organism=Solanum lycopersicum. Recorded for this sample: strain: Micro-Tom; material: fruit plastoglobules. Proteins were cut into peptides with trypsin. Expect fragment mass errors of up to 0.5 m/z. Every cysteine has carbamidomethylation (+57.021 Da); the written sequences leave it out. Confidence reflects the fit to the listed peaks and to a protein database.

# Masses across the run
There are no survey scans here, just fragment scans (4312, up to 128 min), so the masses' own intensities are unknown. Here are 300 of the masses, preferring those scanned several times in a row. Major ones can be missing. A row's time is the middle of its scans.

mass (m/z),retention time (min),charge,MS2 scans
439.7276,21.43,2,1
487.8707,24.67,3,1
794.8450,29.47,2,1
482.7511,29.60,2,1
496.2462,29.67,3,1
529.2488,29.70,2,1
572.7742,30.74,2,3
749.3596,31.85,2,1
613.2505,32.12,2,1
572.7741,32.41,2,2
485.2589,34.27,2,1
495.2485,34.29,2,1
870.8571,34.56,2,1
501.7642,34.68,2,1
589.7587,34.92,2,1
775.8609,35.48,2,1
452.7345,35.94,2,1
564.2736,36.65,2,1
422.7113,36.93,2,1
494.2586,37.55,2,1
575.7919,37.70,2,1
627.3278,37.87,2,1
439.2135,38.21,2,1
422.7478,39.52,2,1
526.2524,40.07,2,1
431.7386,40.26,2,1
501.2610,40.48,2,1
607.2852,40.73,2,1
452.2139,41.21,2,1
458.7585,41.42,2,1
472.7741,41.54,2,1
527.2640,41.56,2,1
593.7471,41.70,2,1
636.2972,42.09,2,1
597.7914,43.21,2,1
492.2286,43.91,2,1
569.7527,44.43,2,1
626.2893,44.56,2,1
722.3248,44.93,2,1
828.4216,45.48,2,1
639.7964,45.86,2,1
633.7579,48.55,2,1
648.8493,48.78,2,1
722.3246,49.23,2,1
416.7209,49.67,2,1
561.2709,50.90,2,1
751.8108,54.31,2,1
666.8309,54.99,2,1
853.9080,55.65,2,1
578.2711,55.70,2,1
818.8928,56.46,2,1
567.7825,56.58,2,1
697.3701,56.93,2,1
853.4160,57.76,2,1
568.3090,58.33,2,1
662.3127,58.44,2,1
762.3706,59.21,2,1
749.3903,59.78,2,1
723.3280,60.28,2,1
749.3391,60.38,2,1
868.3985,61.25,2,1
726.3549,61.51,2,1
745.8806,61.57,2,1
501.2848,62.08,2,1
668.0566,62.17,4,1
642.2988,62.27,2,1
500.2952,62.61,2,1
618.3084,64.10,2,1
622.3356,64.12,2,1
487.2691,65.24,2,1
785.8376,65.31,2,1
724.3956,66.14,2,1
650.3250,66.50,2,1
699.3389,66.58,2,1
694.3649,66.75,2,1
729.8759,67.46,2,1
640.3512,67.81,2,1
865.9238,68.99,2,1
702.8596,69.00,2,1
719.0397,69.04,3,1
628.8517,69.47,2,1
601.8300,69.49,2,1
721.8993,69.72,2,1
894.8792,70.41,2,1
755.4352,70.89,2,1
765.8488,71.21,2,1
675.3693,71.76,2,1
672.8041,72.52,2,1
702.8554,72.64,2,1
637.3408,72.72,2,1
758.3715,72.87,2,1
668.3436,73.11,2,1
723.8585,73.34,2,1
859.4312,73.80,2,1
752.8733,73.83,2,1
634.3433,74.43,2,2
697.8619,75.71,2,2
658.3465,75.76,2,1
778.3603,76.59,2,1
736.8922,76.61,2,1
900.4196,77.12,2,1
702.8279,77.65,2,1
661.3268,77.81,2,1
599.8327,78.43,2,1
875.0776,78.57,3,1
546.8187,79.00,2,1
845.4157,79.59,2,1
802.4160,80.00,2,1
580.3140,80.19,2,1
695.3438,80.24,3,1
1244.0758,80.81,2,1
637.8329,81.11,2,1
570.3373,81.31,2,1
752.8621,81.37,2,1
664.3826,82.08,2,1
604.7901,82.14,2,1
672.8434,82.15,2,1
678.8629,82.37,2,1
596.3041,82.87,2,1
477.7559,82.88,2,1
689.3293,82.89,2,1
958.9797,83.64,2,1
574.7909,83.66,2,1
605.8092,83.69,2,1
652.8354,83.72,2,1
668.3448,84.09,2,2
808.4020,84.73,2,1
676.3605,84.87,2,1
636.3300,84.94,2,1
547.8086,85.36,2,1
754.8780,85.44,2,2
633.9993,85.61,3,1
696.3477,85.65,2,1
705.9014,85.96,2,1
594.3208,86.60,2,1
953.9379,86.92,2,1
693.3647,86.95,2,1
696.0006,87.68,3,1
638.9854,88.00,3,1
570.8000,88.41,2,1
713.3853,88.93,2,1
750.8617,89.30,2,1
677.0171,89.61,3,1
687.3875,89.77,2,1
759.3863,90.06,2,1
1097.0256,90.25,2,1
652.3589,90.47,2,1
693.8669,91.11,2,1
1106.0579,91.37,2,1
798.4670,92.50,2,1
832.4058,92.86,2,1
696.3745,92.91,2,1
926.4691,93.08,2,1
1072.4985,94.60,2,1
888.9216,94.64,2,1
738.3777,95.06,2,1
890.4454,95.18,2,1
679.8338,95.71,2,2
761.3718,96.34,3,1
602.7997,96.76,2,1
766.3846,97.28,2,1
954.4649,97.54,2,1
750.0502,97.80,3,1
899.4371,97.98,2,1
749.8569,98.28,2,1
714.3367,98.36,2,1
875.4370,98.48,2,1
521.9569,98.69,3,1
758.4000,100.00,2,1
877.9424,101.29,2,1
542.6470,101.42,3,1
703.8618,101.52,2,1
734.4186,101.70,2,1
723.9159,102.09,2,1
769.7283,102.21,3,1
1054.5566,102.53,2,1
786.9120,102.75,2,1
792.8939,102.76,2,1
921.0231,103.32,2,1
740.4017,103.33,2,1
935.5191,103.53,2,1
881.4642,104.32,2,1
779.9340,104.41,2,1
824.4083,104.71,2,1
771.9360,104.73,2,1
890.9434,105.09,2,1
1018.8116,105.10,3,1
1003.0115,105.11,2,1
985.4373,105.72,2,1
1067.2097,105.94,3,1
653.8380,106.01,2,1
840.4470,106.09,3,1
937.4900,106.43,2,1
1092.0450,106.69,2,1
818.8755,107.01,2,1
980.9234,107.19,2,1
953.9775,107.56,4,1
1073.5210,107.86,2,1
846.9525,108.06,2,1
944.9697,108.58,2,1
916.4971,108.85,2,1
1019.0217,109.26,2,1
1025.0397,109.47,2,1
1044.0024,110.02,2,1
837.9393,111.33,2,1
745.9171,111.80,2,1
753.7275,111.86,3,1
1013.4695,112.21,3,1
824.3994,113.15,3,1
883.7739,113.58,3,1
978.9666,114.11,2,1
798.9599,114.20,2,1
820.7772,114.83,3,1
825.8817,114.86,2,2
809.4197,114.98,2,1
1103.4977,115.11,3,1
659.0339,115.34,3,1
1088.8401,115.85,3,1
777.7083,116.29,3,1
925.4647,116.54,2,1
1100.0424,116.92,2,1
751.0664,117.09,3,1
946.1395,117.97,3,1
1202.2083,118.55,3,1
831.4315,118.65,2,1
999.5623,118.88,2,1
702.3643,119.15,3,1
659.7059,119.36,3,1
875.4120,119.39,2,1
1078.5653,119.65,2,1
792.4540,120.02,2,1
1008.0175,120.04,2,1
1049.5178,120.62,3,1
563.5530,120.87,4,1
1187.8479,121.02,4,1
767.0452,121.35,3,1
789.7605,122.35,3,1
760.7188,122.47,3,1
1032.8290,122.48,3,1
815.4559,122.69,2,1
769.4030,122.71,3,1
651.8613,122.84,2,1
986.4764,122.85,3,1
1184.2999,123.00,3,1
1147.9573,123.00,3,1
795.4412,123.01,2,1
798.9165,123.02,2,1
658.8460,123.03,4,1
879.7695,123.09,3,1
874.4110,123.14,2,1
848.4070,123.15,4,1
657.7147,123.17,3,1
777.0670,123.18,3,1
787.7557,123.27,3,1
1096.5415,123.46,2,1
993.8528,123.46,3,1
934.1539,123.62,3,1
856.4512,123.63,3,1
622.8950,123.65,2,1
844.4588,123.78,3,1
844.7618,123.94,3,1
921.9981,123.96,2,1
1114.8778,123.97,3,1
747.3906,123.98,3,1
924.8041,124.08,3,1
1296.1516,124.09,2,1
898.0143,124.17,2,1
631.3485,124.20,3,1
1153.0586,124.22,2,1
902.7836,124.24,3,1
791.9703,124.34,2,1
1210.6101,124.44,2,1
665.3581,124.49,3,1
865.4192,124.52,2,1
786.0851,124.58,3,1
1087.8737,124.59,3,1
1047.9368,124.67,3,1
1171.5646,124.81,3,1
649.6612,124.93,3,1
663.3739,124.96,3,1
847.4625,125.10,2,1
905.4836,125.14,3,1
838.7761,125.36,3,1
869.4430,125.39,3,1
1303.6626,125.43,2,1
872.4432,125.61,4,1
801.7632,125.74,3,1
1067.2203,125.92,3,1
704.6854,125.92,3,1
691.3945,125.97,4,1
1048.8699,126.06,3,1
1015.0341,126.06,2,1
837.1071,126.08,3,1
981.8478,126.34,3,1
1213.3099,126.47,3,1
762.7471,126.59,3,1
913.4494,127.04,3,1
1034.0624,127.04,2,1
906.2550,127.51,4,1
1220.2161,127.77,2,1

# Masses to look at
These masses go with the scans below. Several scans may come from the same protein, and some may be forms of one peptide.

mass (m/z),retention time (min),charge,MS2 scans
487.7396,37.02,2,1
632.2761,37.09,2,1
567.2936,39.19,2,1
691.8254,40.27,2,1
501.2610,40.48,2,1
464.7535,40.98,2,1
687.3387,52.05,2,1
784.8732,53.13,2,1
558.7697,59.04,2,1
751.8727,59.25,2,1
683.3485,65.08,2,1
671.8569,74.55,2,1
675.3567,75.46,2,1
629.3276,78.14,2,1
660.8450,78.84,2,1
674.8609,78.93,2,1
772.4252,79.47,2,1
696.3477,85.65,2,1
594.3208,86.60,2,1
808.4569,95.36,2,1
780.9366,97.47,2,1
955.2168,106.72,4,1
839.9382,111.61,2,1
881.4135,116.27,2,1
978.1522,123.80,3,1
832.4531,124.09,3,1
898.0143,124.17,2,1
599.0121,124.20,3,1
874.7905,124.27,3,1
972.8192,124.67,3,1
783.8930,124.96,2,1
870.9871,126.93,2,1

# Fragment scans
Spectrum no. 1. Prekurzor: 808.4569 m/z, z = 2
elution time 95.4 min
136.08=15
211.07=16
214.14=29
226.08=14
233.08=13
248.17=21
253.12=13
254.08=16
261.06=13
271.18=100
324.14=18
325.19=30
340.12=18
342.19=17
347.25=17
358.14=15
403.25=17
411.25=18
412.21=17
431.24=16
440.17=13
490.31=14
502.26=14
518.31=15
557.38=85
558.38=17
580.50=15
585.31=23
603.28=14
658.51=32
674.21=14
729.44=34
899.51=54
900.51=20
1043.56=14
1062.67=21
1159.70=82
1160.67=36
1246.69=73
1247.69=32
Annotation: 248.17 = y2 +TK, 347.25 = y3 +V, 557.38 = y5 +PL, 658.51 = y6 +T, 729.44 = y7 +A, 899.51 = y9 +GI, 1062.67 = y10 +Y, 1159.70 = y11 +P, 580.50 = y11(2+), 1246.69 = y12 +S, 214.14 = b2 +VN, 271.18 = b3 +G, 253.12 = b3-H2O, 254.08 = b3-NH3, 440.17 = b5-NH3, 342.19 = a4, 136.08 = imm Y, 558.38 = y5 M+1, 900.51 = y9 M+1, 1160.67 = y11 M+1, 1247.69 = y12 M+1
Best match: VNGVSPYGIATPLVTK
Certainty: confident, 99%
Not ruled out: n/a

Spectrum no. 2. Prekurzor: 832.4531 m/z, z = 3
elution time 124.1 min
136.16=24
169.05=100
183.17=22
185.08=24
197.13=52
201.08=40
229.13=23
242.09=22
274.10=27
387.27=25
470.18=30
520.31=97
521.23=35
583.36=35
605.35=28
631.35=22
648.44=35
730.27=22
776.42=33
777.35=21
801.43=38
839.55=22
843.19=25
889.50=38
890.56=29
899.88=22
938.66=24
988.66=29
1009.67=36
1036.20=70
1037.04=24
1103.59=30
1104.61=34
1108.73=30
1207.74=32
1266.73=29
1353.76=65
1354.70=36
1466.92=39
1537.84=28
Annotation: 520.31 = y4, 648.44 = y5 +K, 776.42 = y6 +Q, 889.50 = y7 +I, 988.66 = y8 +V, 1103.59 = y9 +D, 1266.73 = y10 +Y, 1353.76 = y11 +S, 1466.92 = y12 +L, 1537.84 = y13 +A, 843.19 = y14(2+) +F, 899.88 = y15(2+) +L, 1036.20 = y18(2+) +SGE, 229.13 = b2 +LD, 631.35 = y5-NH3, 201.08 = a2, 136.16 = imm Y, 521.23 = y4 M+1, 777.35 = y6 M+1, 1354.70 = y11 M+1
Best match: LDPVSGELFALSYDVIQKPYLK
Certainty: confident, 99%
Not ruled out: n/a

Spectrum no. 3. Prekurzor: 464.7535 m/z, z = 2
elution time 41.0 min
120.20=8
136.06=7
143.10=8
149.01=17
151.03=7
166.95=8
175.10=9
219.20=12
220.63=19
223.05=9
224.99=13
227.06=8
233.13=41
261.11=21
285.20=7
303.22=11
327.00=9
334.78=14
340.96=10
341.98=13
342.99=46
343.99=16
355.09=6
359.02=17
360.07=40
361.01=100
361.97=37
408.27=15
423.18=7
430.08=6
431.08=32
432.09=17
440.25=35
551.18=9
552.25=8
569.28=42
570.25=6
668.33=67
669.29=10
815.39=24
Annotation: 175.10 = y1 +R, 303.22 = y3 +GA, 440.25 = y4 +H, 220.63 = y4(2+), 569.28 = y5 +E, 668.33 = y6 +V, 334.78 = y6(2+), 815.39 = y7 +F, 408.27 = y7(2+), 261.11 = b2 +LF, 360.07 = b3 +V, 423.18 = y4-NH3, 551.18 = y5-H2O, 233.13 = a2, 120.20 = imm F, 570.25 = y5 M+1, 669.29 = y6 M+1
Best match: LFVEHGAR
Certainty: confident, 99%
Not ruled out: n/a

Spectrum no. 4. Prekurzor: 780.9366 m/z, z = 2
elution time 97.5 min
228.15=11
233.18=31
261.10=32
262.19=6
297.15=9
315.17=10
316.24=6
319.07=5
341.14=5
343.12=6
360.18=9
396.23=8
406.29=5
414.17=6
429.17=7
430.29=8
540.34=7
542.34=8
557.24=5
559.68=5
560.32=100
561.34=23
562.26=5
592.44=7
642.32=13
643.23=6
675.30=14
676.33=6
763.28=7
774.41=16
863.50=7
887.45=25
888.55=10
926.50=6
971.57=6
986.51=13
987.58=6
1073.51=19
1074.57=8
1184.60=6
Annotation: 319.07 = y3 +TAK, 406.29 = y4 +S, 560.32 = y6 +PG, 675.30 = y7 +D, 774.41 = y8 +V, 887.45 = y9 +I, 986.51 = y10 +V, 1073.51 = y11 +S, 261.10 = b2 +FL, 360.18 = b3 +V, 542.34 = y6-H2O, 1184.60 = y12-NH3, 557.24 = b5-H2O, 233.18 = a2, 642.32 = y13-H2O(2+) or y13-NH3(2+), 561.34 = y6 M+1, 676.33 = y7 M+1, 888.55 = y9 M+1, 987.58 = y10 M+1, 1074.57 = y11 M+1
Best match: FLVQSVIVDPGSTAK
Certainty: confident, 99%
Not ruled out: n/a

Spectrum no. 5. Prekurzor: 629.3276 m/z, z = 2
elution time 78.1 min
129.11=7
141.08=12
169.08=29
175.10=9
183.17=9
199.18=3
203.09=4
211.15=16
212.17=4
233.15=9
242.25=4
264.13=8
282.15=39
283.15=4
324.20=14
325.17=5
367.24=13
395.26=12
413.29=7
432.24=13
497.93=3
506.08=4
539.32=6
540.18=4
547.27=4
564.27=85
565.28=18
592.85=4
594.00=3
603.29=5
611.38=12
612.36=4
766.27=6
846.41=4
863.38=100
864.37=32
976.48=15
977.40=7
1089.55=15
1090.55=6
Annotation: 175.10 = y1 +R, 564.27 = y4 +PYE, 766.27 = y6 +SD, 863.38 = y7 +P, 432.24 = y7(2+), 976.48 = y8 +L, 1089.55 = y9 +L, 169.08 = b2 +AP, 282.15 = b3 +L, 395.26 = b4 +L, 547.27 = y4-NH3, 846.41 = y7-NH3, 264.13 = b3-H2O, 141.08 = a2, 367.24 = a4, 565.28 = y4 M+1, 864.37 = y7 M+1, 977.40 = y8 M+1, 1090.55 = y9 M+1
Best match: APLLPSDPYER
Certainty: confident, 99%
Not ruled out: n/a

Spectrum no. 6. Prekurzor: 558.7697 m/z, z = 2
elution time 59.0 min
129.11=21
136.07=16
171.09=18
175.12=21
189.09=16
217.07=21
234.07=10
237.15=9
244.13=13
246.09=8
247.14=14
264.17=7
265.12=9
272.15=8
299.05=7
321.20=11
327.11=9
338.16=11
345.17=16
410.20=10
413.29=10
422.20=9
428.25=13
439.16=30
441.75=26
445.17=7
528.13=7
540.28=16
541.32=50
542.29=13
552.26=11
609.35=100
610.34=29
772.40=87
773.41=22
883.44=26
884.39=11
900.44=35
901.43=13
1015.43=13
Annotation: 175.12 = y1 +R, 338.16 = y2 +Y, 439.16 = y3 +T, 552.26 = y4 +L, 609.35 = y5 +G, 772.40 = y6 +Y, 900.44 = y7 +Q, 1015.43 = y8 +D, 217.07 = b2 +TD, 345.17 = b3 +Q, 321.20 = y2-NH3, 422.20 = y3-NH3, 883.44 = y7-NH3, 441.75 = y7-H2O(2+), 327.11 = b3-H2O, 189.09 = a2, 136.07 = imm Y, 610.34 = y5 M+1, 773.41 = y6 M+1, 884.39 = y7-NH3 M+1, 901.43 = y7 M+1
Best match: TDQYGLTYR
Certainty: confident, 99%
Not ruled out: n/a

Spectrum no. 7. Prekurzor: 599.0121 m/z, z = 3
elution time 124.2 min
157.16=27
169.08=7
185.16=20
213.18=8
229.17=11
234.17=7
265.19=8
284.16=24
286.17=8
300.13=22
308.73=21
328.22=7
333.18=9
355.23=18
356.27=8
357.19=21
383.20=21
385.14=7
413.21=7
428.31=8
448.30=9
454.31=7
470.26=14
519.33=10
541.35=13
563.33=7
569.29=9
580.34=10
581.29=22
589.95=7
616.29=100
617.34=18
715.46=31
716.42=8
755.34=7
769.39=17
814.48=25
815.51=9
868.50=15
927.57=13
Annotation: 234.17 = y2 +SK, 333.18 = y3 +V, 448.30 = y4 +D, 519.33 = y5 +A, 616.29 = y6 +P, 308.73 = y6(2+), 715.46 = y7 +V, 814.48 = y8 +V, 927.57 = y9 +L, 185.16 = b2 +AL, 300.13 = b3 +D, 413.21 = b4 +L, 470.26 = b5 +G, 541.35 = b6 +A, 769.39 = b8 +LD, 868.50 = b9 +V, 157.16 = a2, 617.34 = y6 M+1, 716.42 = y7 M+1, 815.51 = y8 M+1
Best match: ALDLGALDVLVVPADVSK
Certainty: confident, 99%
Not ruled out: n/a

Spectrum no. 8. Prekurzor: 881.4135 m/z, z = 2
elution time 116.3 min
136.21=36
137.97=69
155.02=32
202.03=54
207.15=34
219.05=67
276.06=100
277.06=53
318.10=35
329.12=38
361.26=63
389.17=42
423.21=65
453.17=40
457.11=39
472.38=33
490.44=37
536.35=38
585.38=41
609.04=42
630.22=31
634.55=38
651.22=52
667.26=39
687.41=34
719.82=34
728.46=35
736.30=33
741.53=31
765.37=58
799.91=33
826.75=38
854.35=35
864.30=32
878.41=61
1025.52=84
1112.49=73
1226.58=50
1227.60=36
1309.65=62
Annotation: 423.21 = y3 +FEK, 536.35 = y4 +I, 651.22 = y5 +D, 765.37 = y6 +N, 878.41 = y7 +I, 1025.52 = y8 +F, 1112.49 = y9 +S, 1226.58 = y10 +N, 687.41 = y11(2+) +M(ox), 219.05 = b2 +SM, 389.17 = b4 +GI, 276.06 = b3 or y2, 1227.60 = y10 M+1
Best match: SMGIM(ox)NSFINDIFEK
Certainty: confident, 99%
Not ruled out: n/a

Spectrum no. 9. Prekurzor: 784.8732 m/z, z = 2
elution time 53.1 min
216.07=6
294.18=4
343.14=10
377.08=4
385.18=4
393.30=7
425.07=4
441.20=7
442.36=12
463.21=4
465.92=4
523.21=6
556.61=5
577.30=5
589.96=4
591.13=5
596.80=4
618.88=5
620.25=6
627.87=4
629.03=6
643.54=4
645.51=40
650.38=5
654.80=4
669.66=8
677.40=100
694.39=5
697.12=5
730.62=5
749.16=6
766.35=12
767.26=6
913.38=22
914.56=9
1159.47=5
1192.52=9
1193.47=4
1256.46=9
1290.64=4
Annotation: 913.38 = y8, 1159.47 = y10 +VM(ox), 1256.46 = y11 +P, 629.03 = y11(2+), 677.40 = y12(2+) +P, 216.07 = b2 +TN, 393.30 = b4-NH3, 914.56 = y8 M+1
Best match: TNPPVM(ox)PDESVNPR
Certainty: fairly confident, 90%
Not ruled out: n/a

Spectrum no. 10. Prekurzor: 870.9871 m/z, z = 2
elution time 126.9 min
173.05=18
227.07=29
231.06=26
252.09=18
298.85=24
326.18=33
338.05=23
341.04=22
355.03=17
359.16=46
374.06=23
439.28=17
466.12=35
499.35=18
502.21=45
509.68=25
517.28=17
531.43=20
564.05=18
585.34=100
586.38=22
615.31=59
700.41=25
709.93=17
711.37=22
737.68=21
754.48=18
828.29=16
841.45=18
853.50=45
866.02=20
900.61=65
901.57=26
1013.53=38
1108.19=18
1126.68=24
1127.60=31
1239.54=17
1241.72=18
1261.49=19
Annotation: 585.34 = y5, 700.41 = y6 +D, 900.61 = y8 +SI, 1013.53 = y9 +L, 1126.68 = y10 +L, 564.05 = y10(2+), 374.06 = b3 +(ac)-TTE, 502.21 = b4 +Q, 615.31 = b5 +L, 841.45 = b7 +LL, 227.07 = b2-H2O, 711.37 = b6-NH3, 586.38 = y5 M+1, 901.57 = y8 M+1
Best match: (ac)-TTEQLLLSIDPLDLK
Certainty: confident, 99%
Not ruled out: n/a

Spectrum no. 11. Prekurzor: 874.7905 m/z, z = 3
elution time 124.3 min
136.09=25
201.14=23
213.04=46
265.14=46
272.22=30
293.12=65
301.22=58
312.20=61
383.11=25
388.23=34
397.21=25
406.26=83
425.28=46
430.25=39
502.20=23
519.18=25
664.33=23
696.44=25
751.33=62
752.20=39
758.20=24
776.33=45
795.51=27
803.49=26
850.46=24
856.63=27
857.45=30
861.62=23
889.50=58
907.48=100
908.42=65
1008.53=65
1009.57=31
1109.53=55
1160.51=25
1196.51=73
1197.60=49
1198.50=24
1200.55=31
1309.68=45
Annotation: 301.22 = y3 +GPK, 430.25 = y4 +E, 664.33 = y6 +SF, 751.33 = y7 +S, 850.46 = y8 +V, 907.48 = y9 +G, 1008.53 = y10 +T, 1109.53 = y11 +T, 1196.51 = y12 +S, 1309.68 = y13 +I, 293.12 = b2 +EY, 406.26 = b3 +L, 519.18 = b4 +I, 776.33 = b7 +AEG, 889.50 = b8 +L, 1200.55 = b11 +PDV, 388.23 = b3-H2O, 265.14 = a2, 136.09 = imm Y, 752.20 = y7 M+1, 908.42 = y9 M+1, 1009.57 = y10 M+1, 1197.60 = y12 M+1
Best match: EYLIAEGLPDVIISTTGVSSFEGPK
Certainty: confident, 99%
Not ruled out: n/a

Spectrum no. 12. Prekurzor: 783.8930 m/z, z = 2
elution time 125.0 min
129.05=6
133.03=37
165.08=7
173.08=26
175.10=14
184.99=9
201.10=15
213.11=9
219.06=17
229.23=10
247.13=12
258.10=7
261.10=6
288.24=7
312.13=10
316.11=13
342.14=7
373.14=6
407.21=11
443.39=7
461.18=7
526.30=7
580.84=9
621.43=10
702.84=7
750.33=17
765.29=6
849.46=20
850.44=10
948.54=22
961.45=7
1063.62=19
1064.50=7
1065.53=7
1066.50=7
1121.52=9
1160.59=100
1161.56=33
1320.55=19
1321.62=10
Annotation: 175.10 = y1 +R, 288.24 = y2 +L, 621.43 = y4 +WF, 750.33 = y5 +E, 849.46 = y6 +V, 948.54 = y7 +V, 1063.62 = y8 +D, 1160.59 = y9 +P, 580.84 = y9(2+), 1320.55 = y10 +C, 247.13 = b2 +VF, 407.21 = b3 +C, 229.23 = b2-H2O, 219.06 = a2, 850.44 = y6 M+1, 1064.50 = y8 M+1, 1161.56 = y9 M+1, 1321.62 = y10 M+1
Best match: VFCPDVVEWFLR
Certainty: confident, 99%
Not ruled out: n/a

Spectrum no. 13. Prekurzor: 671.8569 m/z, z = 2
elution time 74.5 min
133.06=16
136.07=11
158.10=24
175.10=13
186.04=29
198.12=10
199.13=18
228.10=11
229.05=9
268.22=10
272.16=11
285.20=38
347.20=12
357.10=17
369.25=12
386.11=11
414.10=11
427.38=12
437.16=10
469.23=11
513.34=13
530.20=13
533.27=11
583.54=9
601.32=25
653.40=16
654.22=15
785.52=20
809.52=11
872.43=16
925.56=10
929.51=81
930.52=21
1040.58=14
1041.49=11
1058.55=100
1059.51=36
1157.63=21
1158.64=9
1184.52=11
Annotation: 175.10 = y1 +R, 530.20 = y4 +LQN, 601.32 = y5 +A, 785.52 = y7 +LA, 872.43 = y8 +S, 929.51 = y9 +G, 1058.55 = y10 +E, 1157.63 = y11 +V, 186.04 = b2 +NA, 285.20 = b3 +V, 414.10 = b4 +E, 272.16 = y2-NH3, 513.34 = y4-NH3, 1040.58 = y10-H2O, 268.22 = b3-NH3, 653.40 = b7-H2O, 386.11 = a4, 158.10 = a2 or y1-NH3, 930.52 = y9 M+1, 1059.51 = y10 M+1, 1158.64 = y11 M+1
Best match: NAVEGSLAALQNR
Certainty: confident, 99%
Not ruled out: n/a

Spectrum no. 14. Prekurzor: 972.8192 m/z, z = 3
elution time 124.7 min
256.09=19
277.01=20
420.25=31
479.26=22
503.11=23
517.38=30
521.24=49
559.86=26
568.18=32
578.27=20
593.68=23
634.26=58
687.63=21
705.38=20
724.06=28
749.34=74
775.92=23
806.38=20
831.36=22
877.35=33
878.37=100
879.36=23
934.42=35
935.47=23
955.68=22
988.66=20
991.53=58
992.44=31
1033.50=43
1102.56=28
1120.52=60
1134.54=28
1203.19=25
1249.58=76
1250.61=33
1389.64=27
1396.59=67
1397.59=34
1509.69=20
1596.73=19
Annotation: 420.25 = y3 +NMR, 521.24 = y4 +T, 634.26 = y5 +I, 749.34 = y6 +D, 878.37 = y7 +E, 991.53 = y8 +I, 1120.52 = y9 +E, 1249.58 = y10 +E, 1396.59 = y11 +F, 1509.69 = y12 +L, 1596.73 = y13 +S, 479.26 = b4, 578.27 = b5 +V, 806.38 = b7 +NN, 877.35 = b8 +A, 934.42 = b9 +G, 1033.50 = b10 +V, 517.38 = b10(2+), 1134.54 = b11 +T, 568.18 = b11(2+), 503.11 = y4-H2O, 1102.56 = y9-H2O, 1389.64 = b14-H2O, 879.36 = y7 M+1, 935.47 = b9 M+1, 992.44 = y8 M+1, 1250.61 = y10 M+1, 1397.59 = y11 M+1
Best match: LDHLVNNAGVTSVSLFEEIEDITNMR
Certainty: confident, 99%
Not ruled out: n/a

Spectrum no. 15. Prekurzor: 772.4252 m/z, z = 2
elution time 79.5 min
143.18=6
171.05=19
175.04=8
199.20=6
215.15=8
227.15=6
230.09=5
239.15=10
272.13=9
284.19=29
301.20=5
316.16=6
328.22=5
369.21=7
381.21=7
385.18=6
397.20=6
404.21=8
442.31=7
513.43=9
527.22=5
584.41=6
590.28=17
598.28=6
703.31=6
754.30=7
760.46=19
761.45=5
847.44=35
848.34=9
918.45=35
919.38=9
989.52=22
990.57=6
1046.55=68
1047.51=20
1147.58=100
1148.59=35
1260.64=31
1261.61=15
Annotation: 175.04 = y1 +R, 404.21 = y4 +ASA, 590.28 = y6 +GE, 703.31 = y7 +I, 760.46 = y8 +G, 847.44 = y9 +S, 918.45 = y10 +A, 989.52 = y11 +A, 1046.55 = y12 +G, 1147.58 = y13 +T, 1260.64 = y14 +I, 171.05 = b2 +VA, 284.19 = b3 +I, 397.20 = b4 +I, 316.16 = y3-NH3, 143.18 = a2, 369.21 = a4, 527.22 = a6, 598.28 = a7, 761.45 = y8 M+1, 848.34 = y9 M+1, 919.38 = y10 M+1, 990.57 = y11 M+1, 1047.51 = y12 M+1, 1148.59 = y13 M+1, 1261.61 = y14 M+1
Best match: VAIITGAASGIGEASAR
Certainty: confident, 99%
Not ruled out: n/a

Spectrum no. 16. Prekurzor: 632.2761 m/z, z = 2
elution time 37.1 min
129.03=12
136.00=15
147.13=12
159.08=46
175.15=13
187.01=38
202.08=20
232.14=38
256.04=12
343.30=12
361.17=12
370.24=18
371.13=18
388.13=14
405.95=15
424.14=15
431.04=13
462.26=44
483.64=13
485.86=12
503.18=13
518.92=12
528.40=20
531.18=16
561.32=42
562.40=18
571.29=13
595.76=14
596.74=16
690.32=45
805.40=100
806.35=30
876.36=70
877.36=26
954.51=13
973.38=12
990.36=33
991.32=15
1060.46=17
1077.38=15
Annotation: 175.15 = y1 +R, 232.14 = y2 +G, 361.17 = y3 +E, 462.26 = y4 +T, 561.32 = y5 +V, 690.32 = y6 +E, 805.40 = y7 +D, 876.36 = y8 +A, 990.36 = y9 +N, 1077.38 = y10 +S, 187.01 = b2 +DA, 388.13 = b4 +SN, 973.38 = y9-NH3, 1060.46 = y10-NH3, 256.04 = b3-H2O, 370.24 = b4-H2O, 371.13 = b4-NH3, 159.08 = a2, 562.40 = y5 M+1, 806.35 = y7 M+1, 877.36 = y8 M+1, 991.32 = y9 M+1
Best match: DASNADEVTEGR
Certainty: confident, 99%
Not ruled out: n/a

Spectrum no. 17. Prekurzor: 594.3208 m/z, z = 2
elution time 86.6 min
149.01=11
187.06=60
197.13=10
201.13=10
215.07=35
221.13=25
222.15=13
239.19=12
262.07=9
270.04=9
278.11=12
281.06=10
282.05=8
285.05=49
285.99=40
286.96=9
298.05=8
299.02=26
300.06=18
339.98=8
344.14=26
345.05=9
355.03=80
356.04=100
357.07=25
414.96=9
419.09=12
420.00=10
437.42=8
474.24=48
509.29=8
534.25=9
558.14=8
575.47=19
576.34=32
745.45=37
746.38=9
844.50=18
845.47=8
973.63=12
Annotation: 278.11 = y2 +MK, 474.24 = y4 +PV, 575.47 = y5 +T, 745.45 = y7 +GL, 844.50 = y8 +V, 973.63 = y9 +E, 215.07 = b2 +DV, 344.14 = b3 +E, 197.13 = b2-H2O, 187.06 = a2, 746.38 = y7 M+1, 845.47 = y8 M+1
Best match: DVEVGLTPVMK
Certainty: confident, 99%
Not ruled out: n/a

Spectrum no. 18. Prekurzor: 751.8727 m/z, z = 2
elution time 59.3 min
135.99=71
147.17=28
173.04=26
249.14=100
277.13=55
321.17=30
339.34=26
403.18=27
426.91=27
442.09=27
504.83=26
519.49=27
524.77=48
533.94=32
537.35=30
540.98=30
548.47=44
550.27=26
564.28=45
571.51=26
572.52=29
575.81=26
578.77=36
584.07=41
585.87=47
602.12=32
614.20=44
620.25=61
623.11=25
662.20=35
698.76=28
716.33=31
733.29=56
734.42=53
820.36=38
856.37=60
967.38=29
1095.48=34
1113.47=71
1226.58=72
Annotation: 147.17 = y1 +K, 321.17 = y3 +SS, 564.28 = y5 +KD, 856.37 = y7 +YE, 1113.47 = y9 +EQ, 1226.58 = y10 +I, 277.13 = b2 +LY, 967.38 = y8-NH3, 249.14 = a2, 135.99 = imm Y
Best match: LYIEQYEKDSSK
Certainty: confident, 99%
Not ruled out: n/a

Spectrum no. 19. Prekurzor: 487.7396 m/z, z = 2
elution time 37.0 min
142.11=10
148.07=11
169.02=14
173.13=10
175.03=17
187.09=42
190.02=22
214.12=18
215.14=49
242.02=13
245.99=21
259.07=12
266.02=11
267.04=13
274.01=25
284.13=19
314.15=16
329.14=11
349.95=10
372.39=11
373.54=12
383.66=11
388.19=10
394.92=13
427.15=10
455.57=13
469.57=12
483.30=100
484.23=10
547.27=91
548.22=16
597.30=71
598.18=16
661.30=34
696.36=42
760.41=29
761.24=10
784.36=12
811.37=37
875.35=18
Annotation: 175.03 = y1 +R, 547.27 = y4 +PQM(ox), 661.30 = y5 +N, 760.41 = y6 +V, 875.35 = y7 +D, 215.14 = b2 +VD, 314.15 = b3 +V, 187.09 = a2, 548.22 = y4 M+1, 761.24 = y6 M+1
Best match: VDVNPQM(ox)R
Certainty: confident, 99%
Not ruled out: n/a

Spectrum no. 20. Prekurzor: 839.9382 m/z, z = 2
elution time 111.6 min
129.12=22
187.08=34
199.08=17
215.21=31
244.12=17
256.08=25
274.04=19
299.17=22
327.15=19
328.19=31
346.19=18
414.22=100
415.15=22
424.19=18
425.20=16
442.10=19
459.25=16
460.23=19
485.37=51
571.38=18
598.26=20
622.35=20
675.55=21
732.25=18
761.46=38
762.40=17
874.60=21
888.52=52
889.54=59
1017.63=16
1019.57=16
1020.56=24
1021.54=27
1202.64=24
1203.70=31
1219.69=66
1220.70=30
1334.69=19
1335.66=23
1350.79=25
Annotation: 414.22 = y4, 485.37 = y5 +A, 598.26 = y6 +I, 761.46 = y7 +Y, 874.60 = y8 +L, 1021.54 = y9 +F, 1219.69 = y11 +PT, 1334.69 = y12 +D, 187.08 = b2 +EG, 274.04 = b3 +S, 460.23 = b5 +AD, 129.12 = y1-H2O, 299.17 = y3-H2O, 1202.64 = y11-NH3, 256.08 = b3-H2O, 327.15 = b4-H2O, 442.10 = b5-H2O, 415.15 = y4 M+1, 762.40 = y7 M+1, 1220.70 = y11 M+1
Best match: EGSADPTFLYIAPGLK
Certainty: confident, 99%
Not ruled out: n/a

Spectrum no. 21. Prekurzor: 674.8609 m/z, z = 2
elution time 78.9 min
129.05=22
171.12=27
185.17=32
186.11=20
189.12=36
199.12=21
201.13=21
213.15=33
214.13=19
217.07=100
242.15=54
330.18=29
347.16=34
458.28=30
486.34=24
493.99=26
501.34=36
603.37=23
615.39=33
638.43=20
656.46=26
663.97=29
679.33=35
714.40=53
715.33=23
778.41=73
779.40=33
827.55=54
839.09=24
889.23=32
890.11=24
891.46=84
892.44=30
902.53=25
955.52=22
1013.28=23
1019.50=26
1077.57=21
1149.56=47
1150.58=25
Annotation: 347.16 = y3 +SLK, 679.33 = y6 +NAM(ox), 778.41 = y7 +V, 891.46 = y8 +I, 1019.50 = y9 +Q, 217.07 = b2 +SE, 330.18 = b3 +L, 458.28 = b4 +Q, 129.05 = y1-H2O, 242.15 = y2-H2O, 199.12 = b2-H2O, 189.12 = a2, 779.40 = y7 M+1, 892.44 = y8 M+1
Best match: SELQIVNAM(ox)SLK
Certainty: confident, 99%
Not ruled out: n/a

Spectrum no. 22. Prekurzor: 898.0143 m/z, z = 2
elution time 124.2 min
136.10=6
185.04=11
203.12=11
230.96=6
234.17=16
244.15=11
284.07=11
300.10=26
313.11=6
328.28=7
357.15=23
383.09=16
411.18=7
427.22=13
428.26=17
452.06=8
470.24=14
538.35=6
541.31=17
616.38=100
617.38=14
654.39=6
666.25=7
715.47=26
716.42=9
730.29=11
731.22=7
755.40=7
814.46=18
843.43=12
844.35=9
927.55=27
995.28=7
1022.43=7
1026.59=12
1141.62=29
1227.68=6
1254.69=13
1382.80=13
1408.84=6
The same neutral mass as scan 7, at another charge and at about the same time. Recurring here: that scan's b3, b5, b6, y2, y6, y7, y8 and y9.
Annotation: 234.17 = y2 +SK, 616.38 = y6, 715.47 = y7 +V, 814.46 = y8 +V, 927.55 = y9 +L, 1026.59 = y10 +V, 1141.62 = y11 +D, 1254.69 = y12 +L, 1382.80 = y14 +GA, 185.04 = b2 +AL, 300.10 = b3 +D, 470.24 = b5 +LG, 541.31 = b6 +A, 654.39 = b7 +L, 617.38 = y6 M+1, 716.42 = y7 M+1
Best match: ALDLGALDVLVVPADVSK
Certainty: confident, 99%
Not ruled out: n/a

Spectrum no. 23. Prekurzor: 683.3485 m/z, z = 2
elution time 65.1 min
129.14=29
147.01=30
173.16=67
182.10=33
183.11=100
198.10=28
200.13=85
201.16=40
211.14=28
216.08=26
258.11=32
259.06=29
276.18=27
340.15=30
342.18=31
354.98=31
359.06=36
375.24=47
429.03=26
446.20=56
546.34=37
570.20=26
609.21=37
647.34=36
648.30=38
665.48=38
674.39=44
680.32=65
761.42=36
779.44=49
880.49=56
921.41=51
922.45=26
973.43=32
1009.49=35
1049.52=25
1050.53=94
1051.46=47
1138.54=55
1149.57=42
Annotation: 147.01 = y1 +K, 276.18 = y2 +E, 375.24 = y3 +V, 446.20 = y4 +A, 609.21 = y5 +Y, 680.32 = y6 +A, 779.44 = y7 +V, 880.49 = y8 +T, 1009.49 = y9 +E, 1138.54 = y10 +E, 129.14 = y1-H2O, 211.14 = b2-NH3, 340.15 = b3-NH3, 570.20 = b5-NH3, 973.43 = b9-H2O, 200.13 = a2, 674.39 = parent-H2O(2+)
Best match: QVEETVAYAVEK
Certainty: confident, 99%
Not ruled out: n/a

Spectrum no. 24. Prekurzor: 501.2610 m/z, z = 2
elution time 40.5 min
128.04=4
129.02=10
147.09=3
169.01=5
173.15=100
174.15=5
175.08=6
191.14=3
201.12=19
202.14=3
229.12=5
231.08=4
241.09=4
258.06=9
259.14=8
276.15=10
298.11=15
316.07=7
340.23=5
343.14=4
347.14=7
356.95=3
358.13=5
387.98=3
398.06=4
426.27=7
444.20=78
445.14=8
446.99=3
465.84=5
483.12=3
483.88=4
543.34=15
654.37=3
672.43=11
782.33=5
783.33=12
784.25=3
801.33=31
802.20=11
Annotation: 147.09 = y1 +K, 276.15 = y2 +E, 347.14 = y3 +A, 444.20 = y4 +P, 543.34 = y5 +V, 672.43 = y6 +E, 801.33 = y7 +E, 201.12 = b2 +TV, 129.02 = y1-H2O, 258.06 = y2-H2O, 426.27 = y4-H2O, 654.37 = y6-H2O, 783.33 = y7-H2O, 173.15 = a2, 445.14 = y4 M+1, 784.25 = y7-H2O M+1, 802.20 = y7 M+1
Best match: TVEEVPAEK
Certainty: confident, 99%
Not ruled out: n/a

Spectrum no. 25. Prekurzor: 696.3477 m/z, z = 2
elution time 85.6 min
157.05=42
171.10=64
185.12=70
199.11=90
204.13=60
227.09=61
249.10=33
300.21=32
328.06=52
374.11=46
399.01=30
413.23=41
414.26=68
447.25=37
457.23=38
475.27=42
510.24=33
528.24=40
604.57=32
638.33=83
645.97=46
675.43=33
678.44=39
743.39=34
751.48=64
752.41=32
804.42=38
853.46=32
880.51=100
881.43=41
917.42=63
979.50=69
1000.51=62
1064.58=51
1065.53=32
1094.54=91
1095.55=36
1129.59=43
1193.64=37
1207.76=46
Annotation: 204.13 = y2 +GK, 414.26 = y4 +PI, 528.24 = y5 +N, 675.43 = y6 +M(ox), 804.42 = y7 +E, 917.42 = y8 +L, 1064.58 = y9 +F, 1193.64 = y10 +E, 645.97 = y11(2+) +P, 199.11 = b2 +TP, 328.06 = b3 +E, 475.27 = b4 +F, 457.23 = b4-H2O, 171.10 = a2, 300.21 = a3, 447.25 = a4, 1065.53 = y9 M+1
Best match: TPEFLEM(ox)NPIGK
Certainty: confident, 99%
Not ruled out: n/a

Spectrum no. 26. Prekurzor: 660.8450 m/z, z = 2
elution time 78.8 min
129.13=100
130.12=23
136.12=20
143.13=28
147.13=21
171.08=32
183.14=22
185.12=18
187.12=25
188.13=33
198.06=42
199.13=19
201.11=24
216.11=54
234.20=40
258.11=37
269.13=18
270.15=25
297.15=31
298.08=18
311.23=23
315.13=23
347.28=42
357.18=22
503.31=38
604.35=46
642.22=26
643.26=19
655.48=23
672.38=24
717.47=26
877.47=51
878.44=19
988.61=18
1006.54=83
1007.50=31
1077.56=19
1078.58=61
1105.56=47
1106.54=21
Annotation: 147.13 = y1 +K, 234.20 = y2 +S, 347.28 = y3 +I, 503.31 = y5 +GV, 604.35 = y6 +T, 717.47 = y7 +I, 877.47 = y8 +C, 1006.54 = y9 +E, 1105.56 = y10 +V, 216.11 = b2 +NT, 315.13 = b3 +V, 129.13 = y1-H2O, 988.61 = y9-H2O, 198.06 = b2-H2O, 297.15 = b3-H2O, 188.13 = a2, 878.44 = y8 M+1, 1007.50 = y9 M+1, 1106.54 = y10 M+1
Best match: NTVECITGVISK
Certainty: confident, 99%
Not ruled out: n/a

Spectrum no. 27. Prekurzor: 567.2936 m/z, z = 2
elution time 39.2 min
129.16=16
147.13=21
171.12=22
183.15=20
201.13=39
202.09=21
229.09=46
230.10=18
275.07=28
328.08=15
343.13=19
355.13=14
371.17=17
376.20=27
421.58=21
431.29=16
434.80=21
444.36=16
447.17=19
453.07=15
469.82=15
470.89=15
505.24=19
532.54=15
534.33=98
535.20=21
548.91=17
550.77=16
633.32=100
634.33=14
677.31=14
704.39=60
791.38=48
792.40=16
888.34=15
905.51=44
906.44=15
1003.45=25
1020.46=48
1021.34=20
Annotation: 147.13 = y1 +K, 275.07 = y3 +GA, 376.20 = y4 +T, 447.17 = y5 +A, 534.33 = y6 +S, 633.32 = y7 +V, 704.39 = y8 +A, 791.38 = y9 +S, 905.51 = y10 +N, 1020.46 = y11 +D, 229.09 = b2 +LD, 343.13 = b3 +N, 444.36 = y10-H2O(2+), 1003.45 = y11-NH3, 201.13 = a2, 535.20 = y6 M+1, 634.33 = y7 M+1, 792.40 = y9 M+1, 906.44 = y10 M+1, 1021.34 = y11 M+1
Best match: LDNSAVSATGAK
Certainty: confident, 99%
Not ruled out: n/a

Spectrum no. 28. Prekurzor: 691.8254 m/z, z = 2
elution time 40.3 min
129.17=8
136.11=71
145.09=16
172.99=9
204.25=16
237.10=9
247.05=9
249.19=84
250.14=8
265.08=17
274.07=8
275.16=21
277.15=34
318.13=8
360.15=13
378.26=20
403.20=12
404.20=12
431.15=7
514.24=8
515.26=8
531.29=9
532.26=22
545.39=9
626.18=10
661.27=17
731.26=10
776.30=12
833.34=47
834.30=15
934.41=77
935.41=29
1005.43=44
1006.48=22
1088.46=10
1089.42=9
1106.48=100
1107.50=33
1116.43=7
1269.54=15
Annotation: 204.25 = y2 +GK, 275.16 = y3 +A, 404.20 = y4 +E, 661.27 = y6 +EQ, 776.30 = y7 +D, 833.34 = y8 +G, 934.41 = y9 +T, 1005.43 = y10 +A, 1106.48 = y11 +T, 1269.54 = y12 +Y, 277.15 = b2 +IY, 378.26 = b3 +T, 129.17 = y1-H2O, 514.24 = y5-H2O, 515.26 = y5-NH3, 1088.46 = y11-H2O, 360.15 = b3-H2O, 431.15 = b4-H2O, 249.19 = a2, 532.26 = y5 or b5-H2O, 136.11 = imm Y, 834.30 = y8 M+1, 935.41 = y9 M+1, 1006.48 = y10 M+1, 1107.50 = y11 M+1
Best match: IYTATGDEQEAGK
Certainty: confident, 99%
Not ruled out: n/a

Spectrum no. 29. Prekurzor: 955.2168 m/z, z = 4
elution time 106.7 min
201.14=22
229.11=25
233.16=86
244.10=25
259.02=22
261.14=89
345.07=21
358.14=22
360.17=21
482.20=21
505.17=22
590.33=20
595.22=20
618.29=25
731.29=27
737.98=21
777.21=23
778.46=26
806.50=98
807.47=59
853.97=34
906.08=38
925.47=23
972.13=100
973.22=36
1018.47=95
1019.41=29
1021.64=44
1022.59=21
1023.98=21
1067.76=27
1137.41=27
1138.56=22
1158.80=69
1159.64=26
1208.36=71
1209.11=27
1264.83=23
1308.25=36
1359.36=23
Annotation: 482.20 = y4, 595.22 = y5 +L, 806.50 = y7 +PN, 1018.47 = y9 +PD, 972.13 = y18(2+), 1021.64 = y19(2+) +V, 1158.80 = y21(2+) +NC, 1208.36 = y22(2+) +V, 1264.83 = y23(2+) +L, 1308.25 = y24(2+) +S, 906.08 = y25(3+) +T, 1067.76 = y30(3+), 261.14 = b2 +IF, 360.17 = b3 +V, 618.29 = b5 +EE, 731.29 = b6 +L, 201.14 = y2-NH3, 244.10 = b2-NH3, 233.16 = a2, 590.33 = a5, 807.47 = y7 M+1, 1019.41 = y9 M+1
Best match: IFVEELGANETSLVNCVPKEDFGGGHPDPNLTYAK
Certainty: fairly confident, 90%
Not ruled out: n/a

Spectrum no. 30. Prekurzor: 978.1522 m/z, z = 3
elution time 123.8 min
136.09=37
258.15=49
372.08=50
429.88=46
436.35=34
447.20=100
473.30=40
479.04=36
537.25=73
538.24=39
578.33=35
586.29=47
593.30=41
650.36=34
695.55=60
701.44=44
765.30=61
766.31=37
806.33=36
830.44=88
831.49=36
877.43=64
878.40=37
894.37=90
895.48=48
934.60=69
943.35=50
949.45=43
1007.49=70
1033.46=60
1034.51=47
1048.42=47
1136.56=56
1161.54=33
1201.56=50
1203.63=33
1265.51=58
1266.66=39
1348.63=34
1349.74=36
Compared with scan 14, this peptide measures about 16.00 Da heavier. Recurring here: that scan's b5, b7, b8 and b10. Moved by the same mass: scan 14's y3 to 436.35, y4 to 537.25, y5 to 650.36, y6 to 765.30, y7 to 894.37.
Annotation: 436.35 = y3 +NM(ox)R, 537.25 = y4 +T, 650.36 = y5 +I, 765.30 = y6 +D, 894.37 = y7 +E, 1007.49 = y8 +I, 1136.56 = y9 +E, 1265.51 = y10 +E, 578.33 = b5, 806.33 = b7 +NN, 877.43 = b8 +A, 1033.46 = b10 +GV, 1203.63 = b12-H2O, 766.31 = y6 M+1, 878.40 = b8 M+1, 895.48 = y7 M+1, 1034.51 = b10 M+1, 1266.66 = y10 M+1
Best match: LDHLVNNAGVTSVSLFEEIEDITNM(ox)R
Certainty: confident, 99%
Not ruled out: n/a

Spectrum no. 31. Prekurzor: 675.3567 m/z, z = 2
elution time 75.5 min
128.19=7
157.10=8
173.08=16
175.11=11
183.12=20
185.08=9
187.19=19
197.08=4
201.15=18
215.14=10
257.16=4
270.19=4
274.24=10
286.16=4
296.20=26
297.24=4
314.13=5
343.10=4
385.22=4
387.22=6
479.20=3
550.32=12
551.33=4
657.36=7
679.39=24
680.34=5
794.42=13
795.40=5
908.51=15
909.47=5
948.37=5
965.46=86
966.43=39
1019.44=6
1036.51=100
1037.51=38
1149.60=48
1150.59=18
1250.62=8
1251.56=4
Annotation: 175.11 = y1 +R, 274.24 = y2 +V, 387.22 = y3 +I, 550.32 = y4 +Y, 679.39 = y5 +E, 794.42 = y6 +D, 908.51 = y7 +N, 965.46 = y8 +G, 1036.51 = y9 +A, 1149.60 = y10 +L, 1250.62 = y11 +T, 201.15 = b2 +VT, 314.13 = b3 +L, 385.22 = b4 +A, 157.10 = y1-H2O, 257.16 = y2-NH3, 948.37 = y8-NH3, 1019.44 = y9-NH3, 183.12 = b2-H2O, 296.20 = b3-H2O, 173.08 = a2, 286.16 = a3, 551.33 = y4 M+1, 680.34 = y5 M+1, 795.40 = y6 M+1, 909.47 = y7 M+1, 966.43 = y8 M+1, 1037.51 = y9 M+1, 1150.59 = y10 M+1, 1251.56 = y11 M+1
Best match: VTLAGNDEYIVR
Certainty: confident, 99%
Not ruled out: n/a

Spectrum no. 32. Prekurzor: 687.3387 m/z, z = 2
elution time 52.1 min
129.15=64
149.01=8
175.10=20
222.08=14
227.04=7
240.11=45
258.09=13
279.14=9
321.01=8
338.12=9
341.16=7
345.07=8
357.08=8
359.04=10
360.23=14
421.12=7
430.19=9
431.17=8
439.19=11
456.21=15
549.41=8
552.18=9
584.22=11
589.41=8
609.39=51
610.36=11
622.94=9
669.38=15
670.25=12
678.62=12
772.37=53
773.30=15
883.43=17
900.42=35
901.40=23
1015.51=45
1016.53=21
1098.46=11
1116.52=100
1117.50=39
Against scan 6, the neutral mass is about 257.14 Da heavier. Recurring here: scan 6's y1, y2, y3, y4, y5, y6, y7 and y8.
Annotation: 175.10 = y1 +R, 338.12 = y2 +Y, 439.19 = y3 +T, 552.18 = y4 +L, 609.39 = y5 +G, 772.37 = y6 +Y, 900.42 = y7 +Q, 1015.51 = y8 +D, 1116.52 = y9 +T, 622.94 = y10(2+) +K, 258.09 = b2 +EK, 359.04 = b3 +T, 421.12 = y3-H2O, 883.43 = y7-NH3, 1098.46 = y9-H2O, 240.11 = b2-H2O, 341.16 = b3-H2O, 456.21 = b4-H2O, 584.22 = b5-H2O, 678.62 = parent-H2O(2+), 610.36 = y5 M+1, 773.30 = y6 M+1, 901.40 = y7 M+1, 1016.53 = y8 M+1, 1117.50 = y9 M+1
Best match: EKTDQYGLTYR
Certainty: confident, 99%
Not ruled out: n/a

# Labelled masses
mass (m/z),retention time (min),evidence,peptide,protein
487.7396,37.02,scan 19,VDVNPQM(ox)R,Uncharacterized protein (A0A3Q7FMU9)
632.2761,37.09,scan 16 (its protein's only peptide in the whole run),DASNADEVTEGR,RING-type domain-containing protein (A0A3Q7ETD7) (rests on one peptide)
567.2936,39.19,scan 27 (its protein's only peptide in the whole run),LDNSAVSATGAK,Methyltransferase FkbM domain-containing protein (A0A3Q7J339) (rests on one peptide)
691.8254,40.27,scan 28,IYTATGDEQEAGK,glutathione transferase (A0A3Q7IAA7)
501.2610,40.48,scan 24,TVEEVPAEK,Histone H2B (A0A3Q7H022)
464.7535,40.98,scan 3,LFVEHGAR,yfe37
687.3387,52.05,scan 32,EKTDQYGLTYR,2A11
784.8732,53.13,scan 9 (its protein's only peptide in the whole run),TNPPVM(ox)PDESVNPR,Glycosyltransferase (A0A3Q7G9S5) (rests on one peptide)
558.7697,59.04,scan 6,TDQYGLTYR,2A11
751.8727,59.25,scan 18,LYIEQYEKDSSK,"phosphoglucomutase (alpha-D-glucose-1,6-bisphosphate-dependent) (A0A3Q7G087)"
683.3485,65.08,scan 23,QVEETVAYAVEK,yfe37
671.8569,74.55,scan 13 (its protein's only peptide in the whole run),NAVEGSLAALQNR,Conserved oligomeric Golgi complex subunit 2 (A0A3Q7IE76) (rests on one peptide)
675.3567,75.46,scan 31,VTLAGNDEYIVR,"Ketol-acid reductoisomerase, chloroplastic (A0A3Q7HC76)"
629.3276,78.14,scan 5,APLLPSDPYER,glutathione transferase (A0A3Q7IAA7)
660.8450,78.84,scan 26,NTVECITGVISK,"Ketol-acid reductoisomerase, chloroplastic (A0A3Q7HC76)"
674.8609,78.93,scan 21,SELQIVNAM(ox)SLK,NCED1
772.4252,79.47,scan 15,VAIITGAASGIGEASAR,yfe37
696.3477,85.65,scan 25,TPEFLEM(ox)NPIGK,Uncharacterized protein (A0A3Q7GQM4)
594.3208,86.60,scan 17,DVEVGLTPVMK,Uncharacterized protein (A0A3Q7FMU9)
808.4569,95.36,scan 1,VNGVSPYGIATPLVTK,yfe37
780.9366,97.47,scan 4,FLVQSVIVDPGSTAK,MSP domain-containing protein (A0A3Q7GQ43)
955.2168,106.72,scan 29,IFVEELGANETSLVNCVPKEDFGGGHPDPNLTYAK,"phosphoglucomutase (alpha-D-glucose-1,6-bisphosphate-dependent) (A0A3Q7G087)"
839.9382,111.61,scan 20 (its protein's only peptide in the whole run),EGSADPTFLYIAPGLK,TCTP (rests on one peptide)
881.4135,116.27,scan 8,SMGIM(ox)NSFINDIFEK,Histone H2B (A0A3Q7H022) (or a close relative)
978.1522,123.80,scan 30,LDHLVNNAGVTSVSLFEEIEDITNM(ox)R,Uncharacterized protein (A0A3Q7FMU9)
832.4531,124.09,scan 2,LDPVSGELFALSYDVIQKPYLK,NCED1
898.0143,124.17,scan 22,ALDLGALDVLVVPADVSK,Uncharacterized protein (A0A3Q7FMU9)
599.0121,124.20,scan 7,ALDLGALDVLVVPADVSK,Uncharacterized protein (A0A3Q7FMU9)
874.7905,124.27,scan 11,EYLIAEGLPDVIISTTGVSSFEGPK,"phosphoglucomutase (alpha-D-glucose-1,6-bisphosphate-dependent) (A0A3Q7G087)"
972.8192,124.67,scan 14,LDHLVNNAGVTSVSLFEEIEDITNMR,Uncharacterized protein (A0A3Q7FMU9)
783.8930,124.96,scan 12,VFCPDVVEWFLR,Uncharacterized protein (A0A3Q7FMU9)
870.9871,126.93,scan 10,(ac)-TTEQLLLSIDPLDLK,MSP domain-containing protein (A0A3Q7GQ43)

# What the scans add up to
- Scans 1, 3, 15 and 23: 4 peptides of Putative alcohol dehydrogenase (yfe37, Q9LEG3). These scans cover residues 11-35, 70-81 and 182-197 of its 259 residues.
- Scans 2 and 21: 2 peptides of 9-cis-epoxycarotenoid dioxygenase NCED1, chloroplastic (NCED1, O24023). These scans cover residues 305-326 and 565-576 of its 605 residues.
- Scans 4 and 10: 2 peptides of MSP domain-containing protein (LOC101248682, A0A3Q7GQ43). These scans cover residues 2-16 and 88-102 of its 227 residues.
- Scans 5 and 28: 2 peptides of glutathione transferase (A0A3Q7IAA7). These scans cover residues 83-93 and 114-126 of its 1153 residues.
- Scans 6 and 32: 2 peptides of Fruit-specific protein (2A11, P14903). These scans cover residues 80-90 of its 96 residues.
- Scans 7, 12, 14, 17, 19, 22 and 30: 5 peptides of Uncharacterized protein (LOC101262295, A0A3Q7FMU9). These scans cover residues 94-111, 129-154, 248-266 and 299-310 of its 352 residues.
- Scans 8 and 24: 2 peptides of Histone H2B (A0A3Q7H022). These scans cover residues 33-47 and 108-116 of its 206 residues. 1 of the peptides could also come from a close relative.
- Scans 11, 18 and 29: 3 peptides of phosphoglucomutase (alpha-D-glucose-1,6-bisphosphate-dependent) (LOC101267885, A0A3Q7G087). These scans cover residues 163-187, 241-275 and 537-548 of its 583 residues.
- Scans 26 and 31: 2 peptides of Ketol-acid reductoisomerase, chloroplastic (A0A3Q7HC76). These scans cover residues 95-106 and 356-367 of its 602 residues.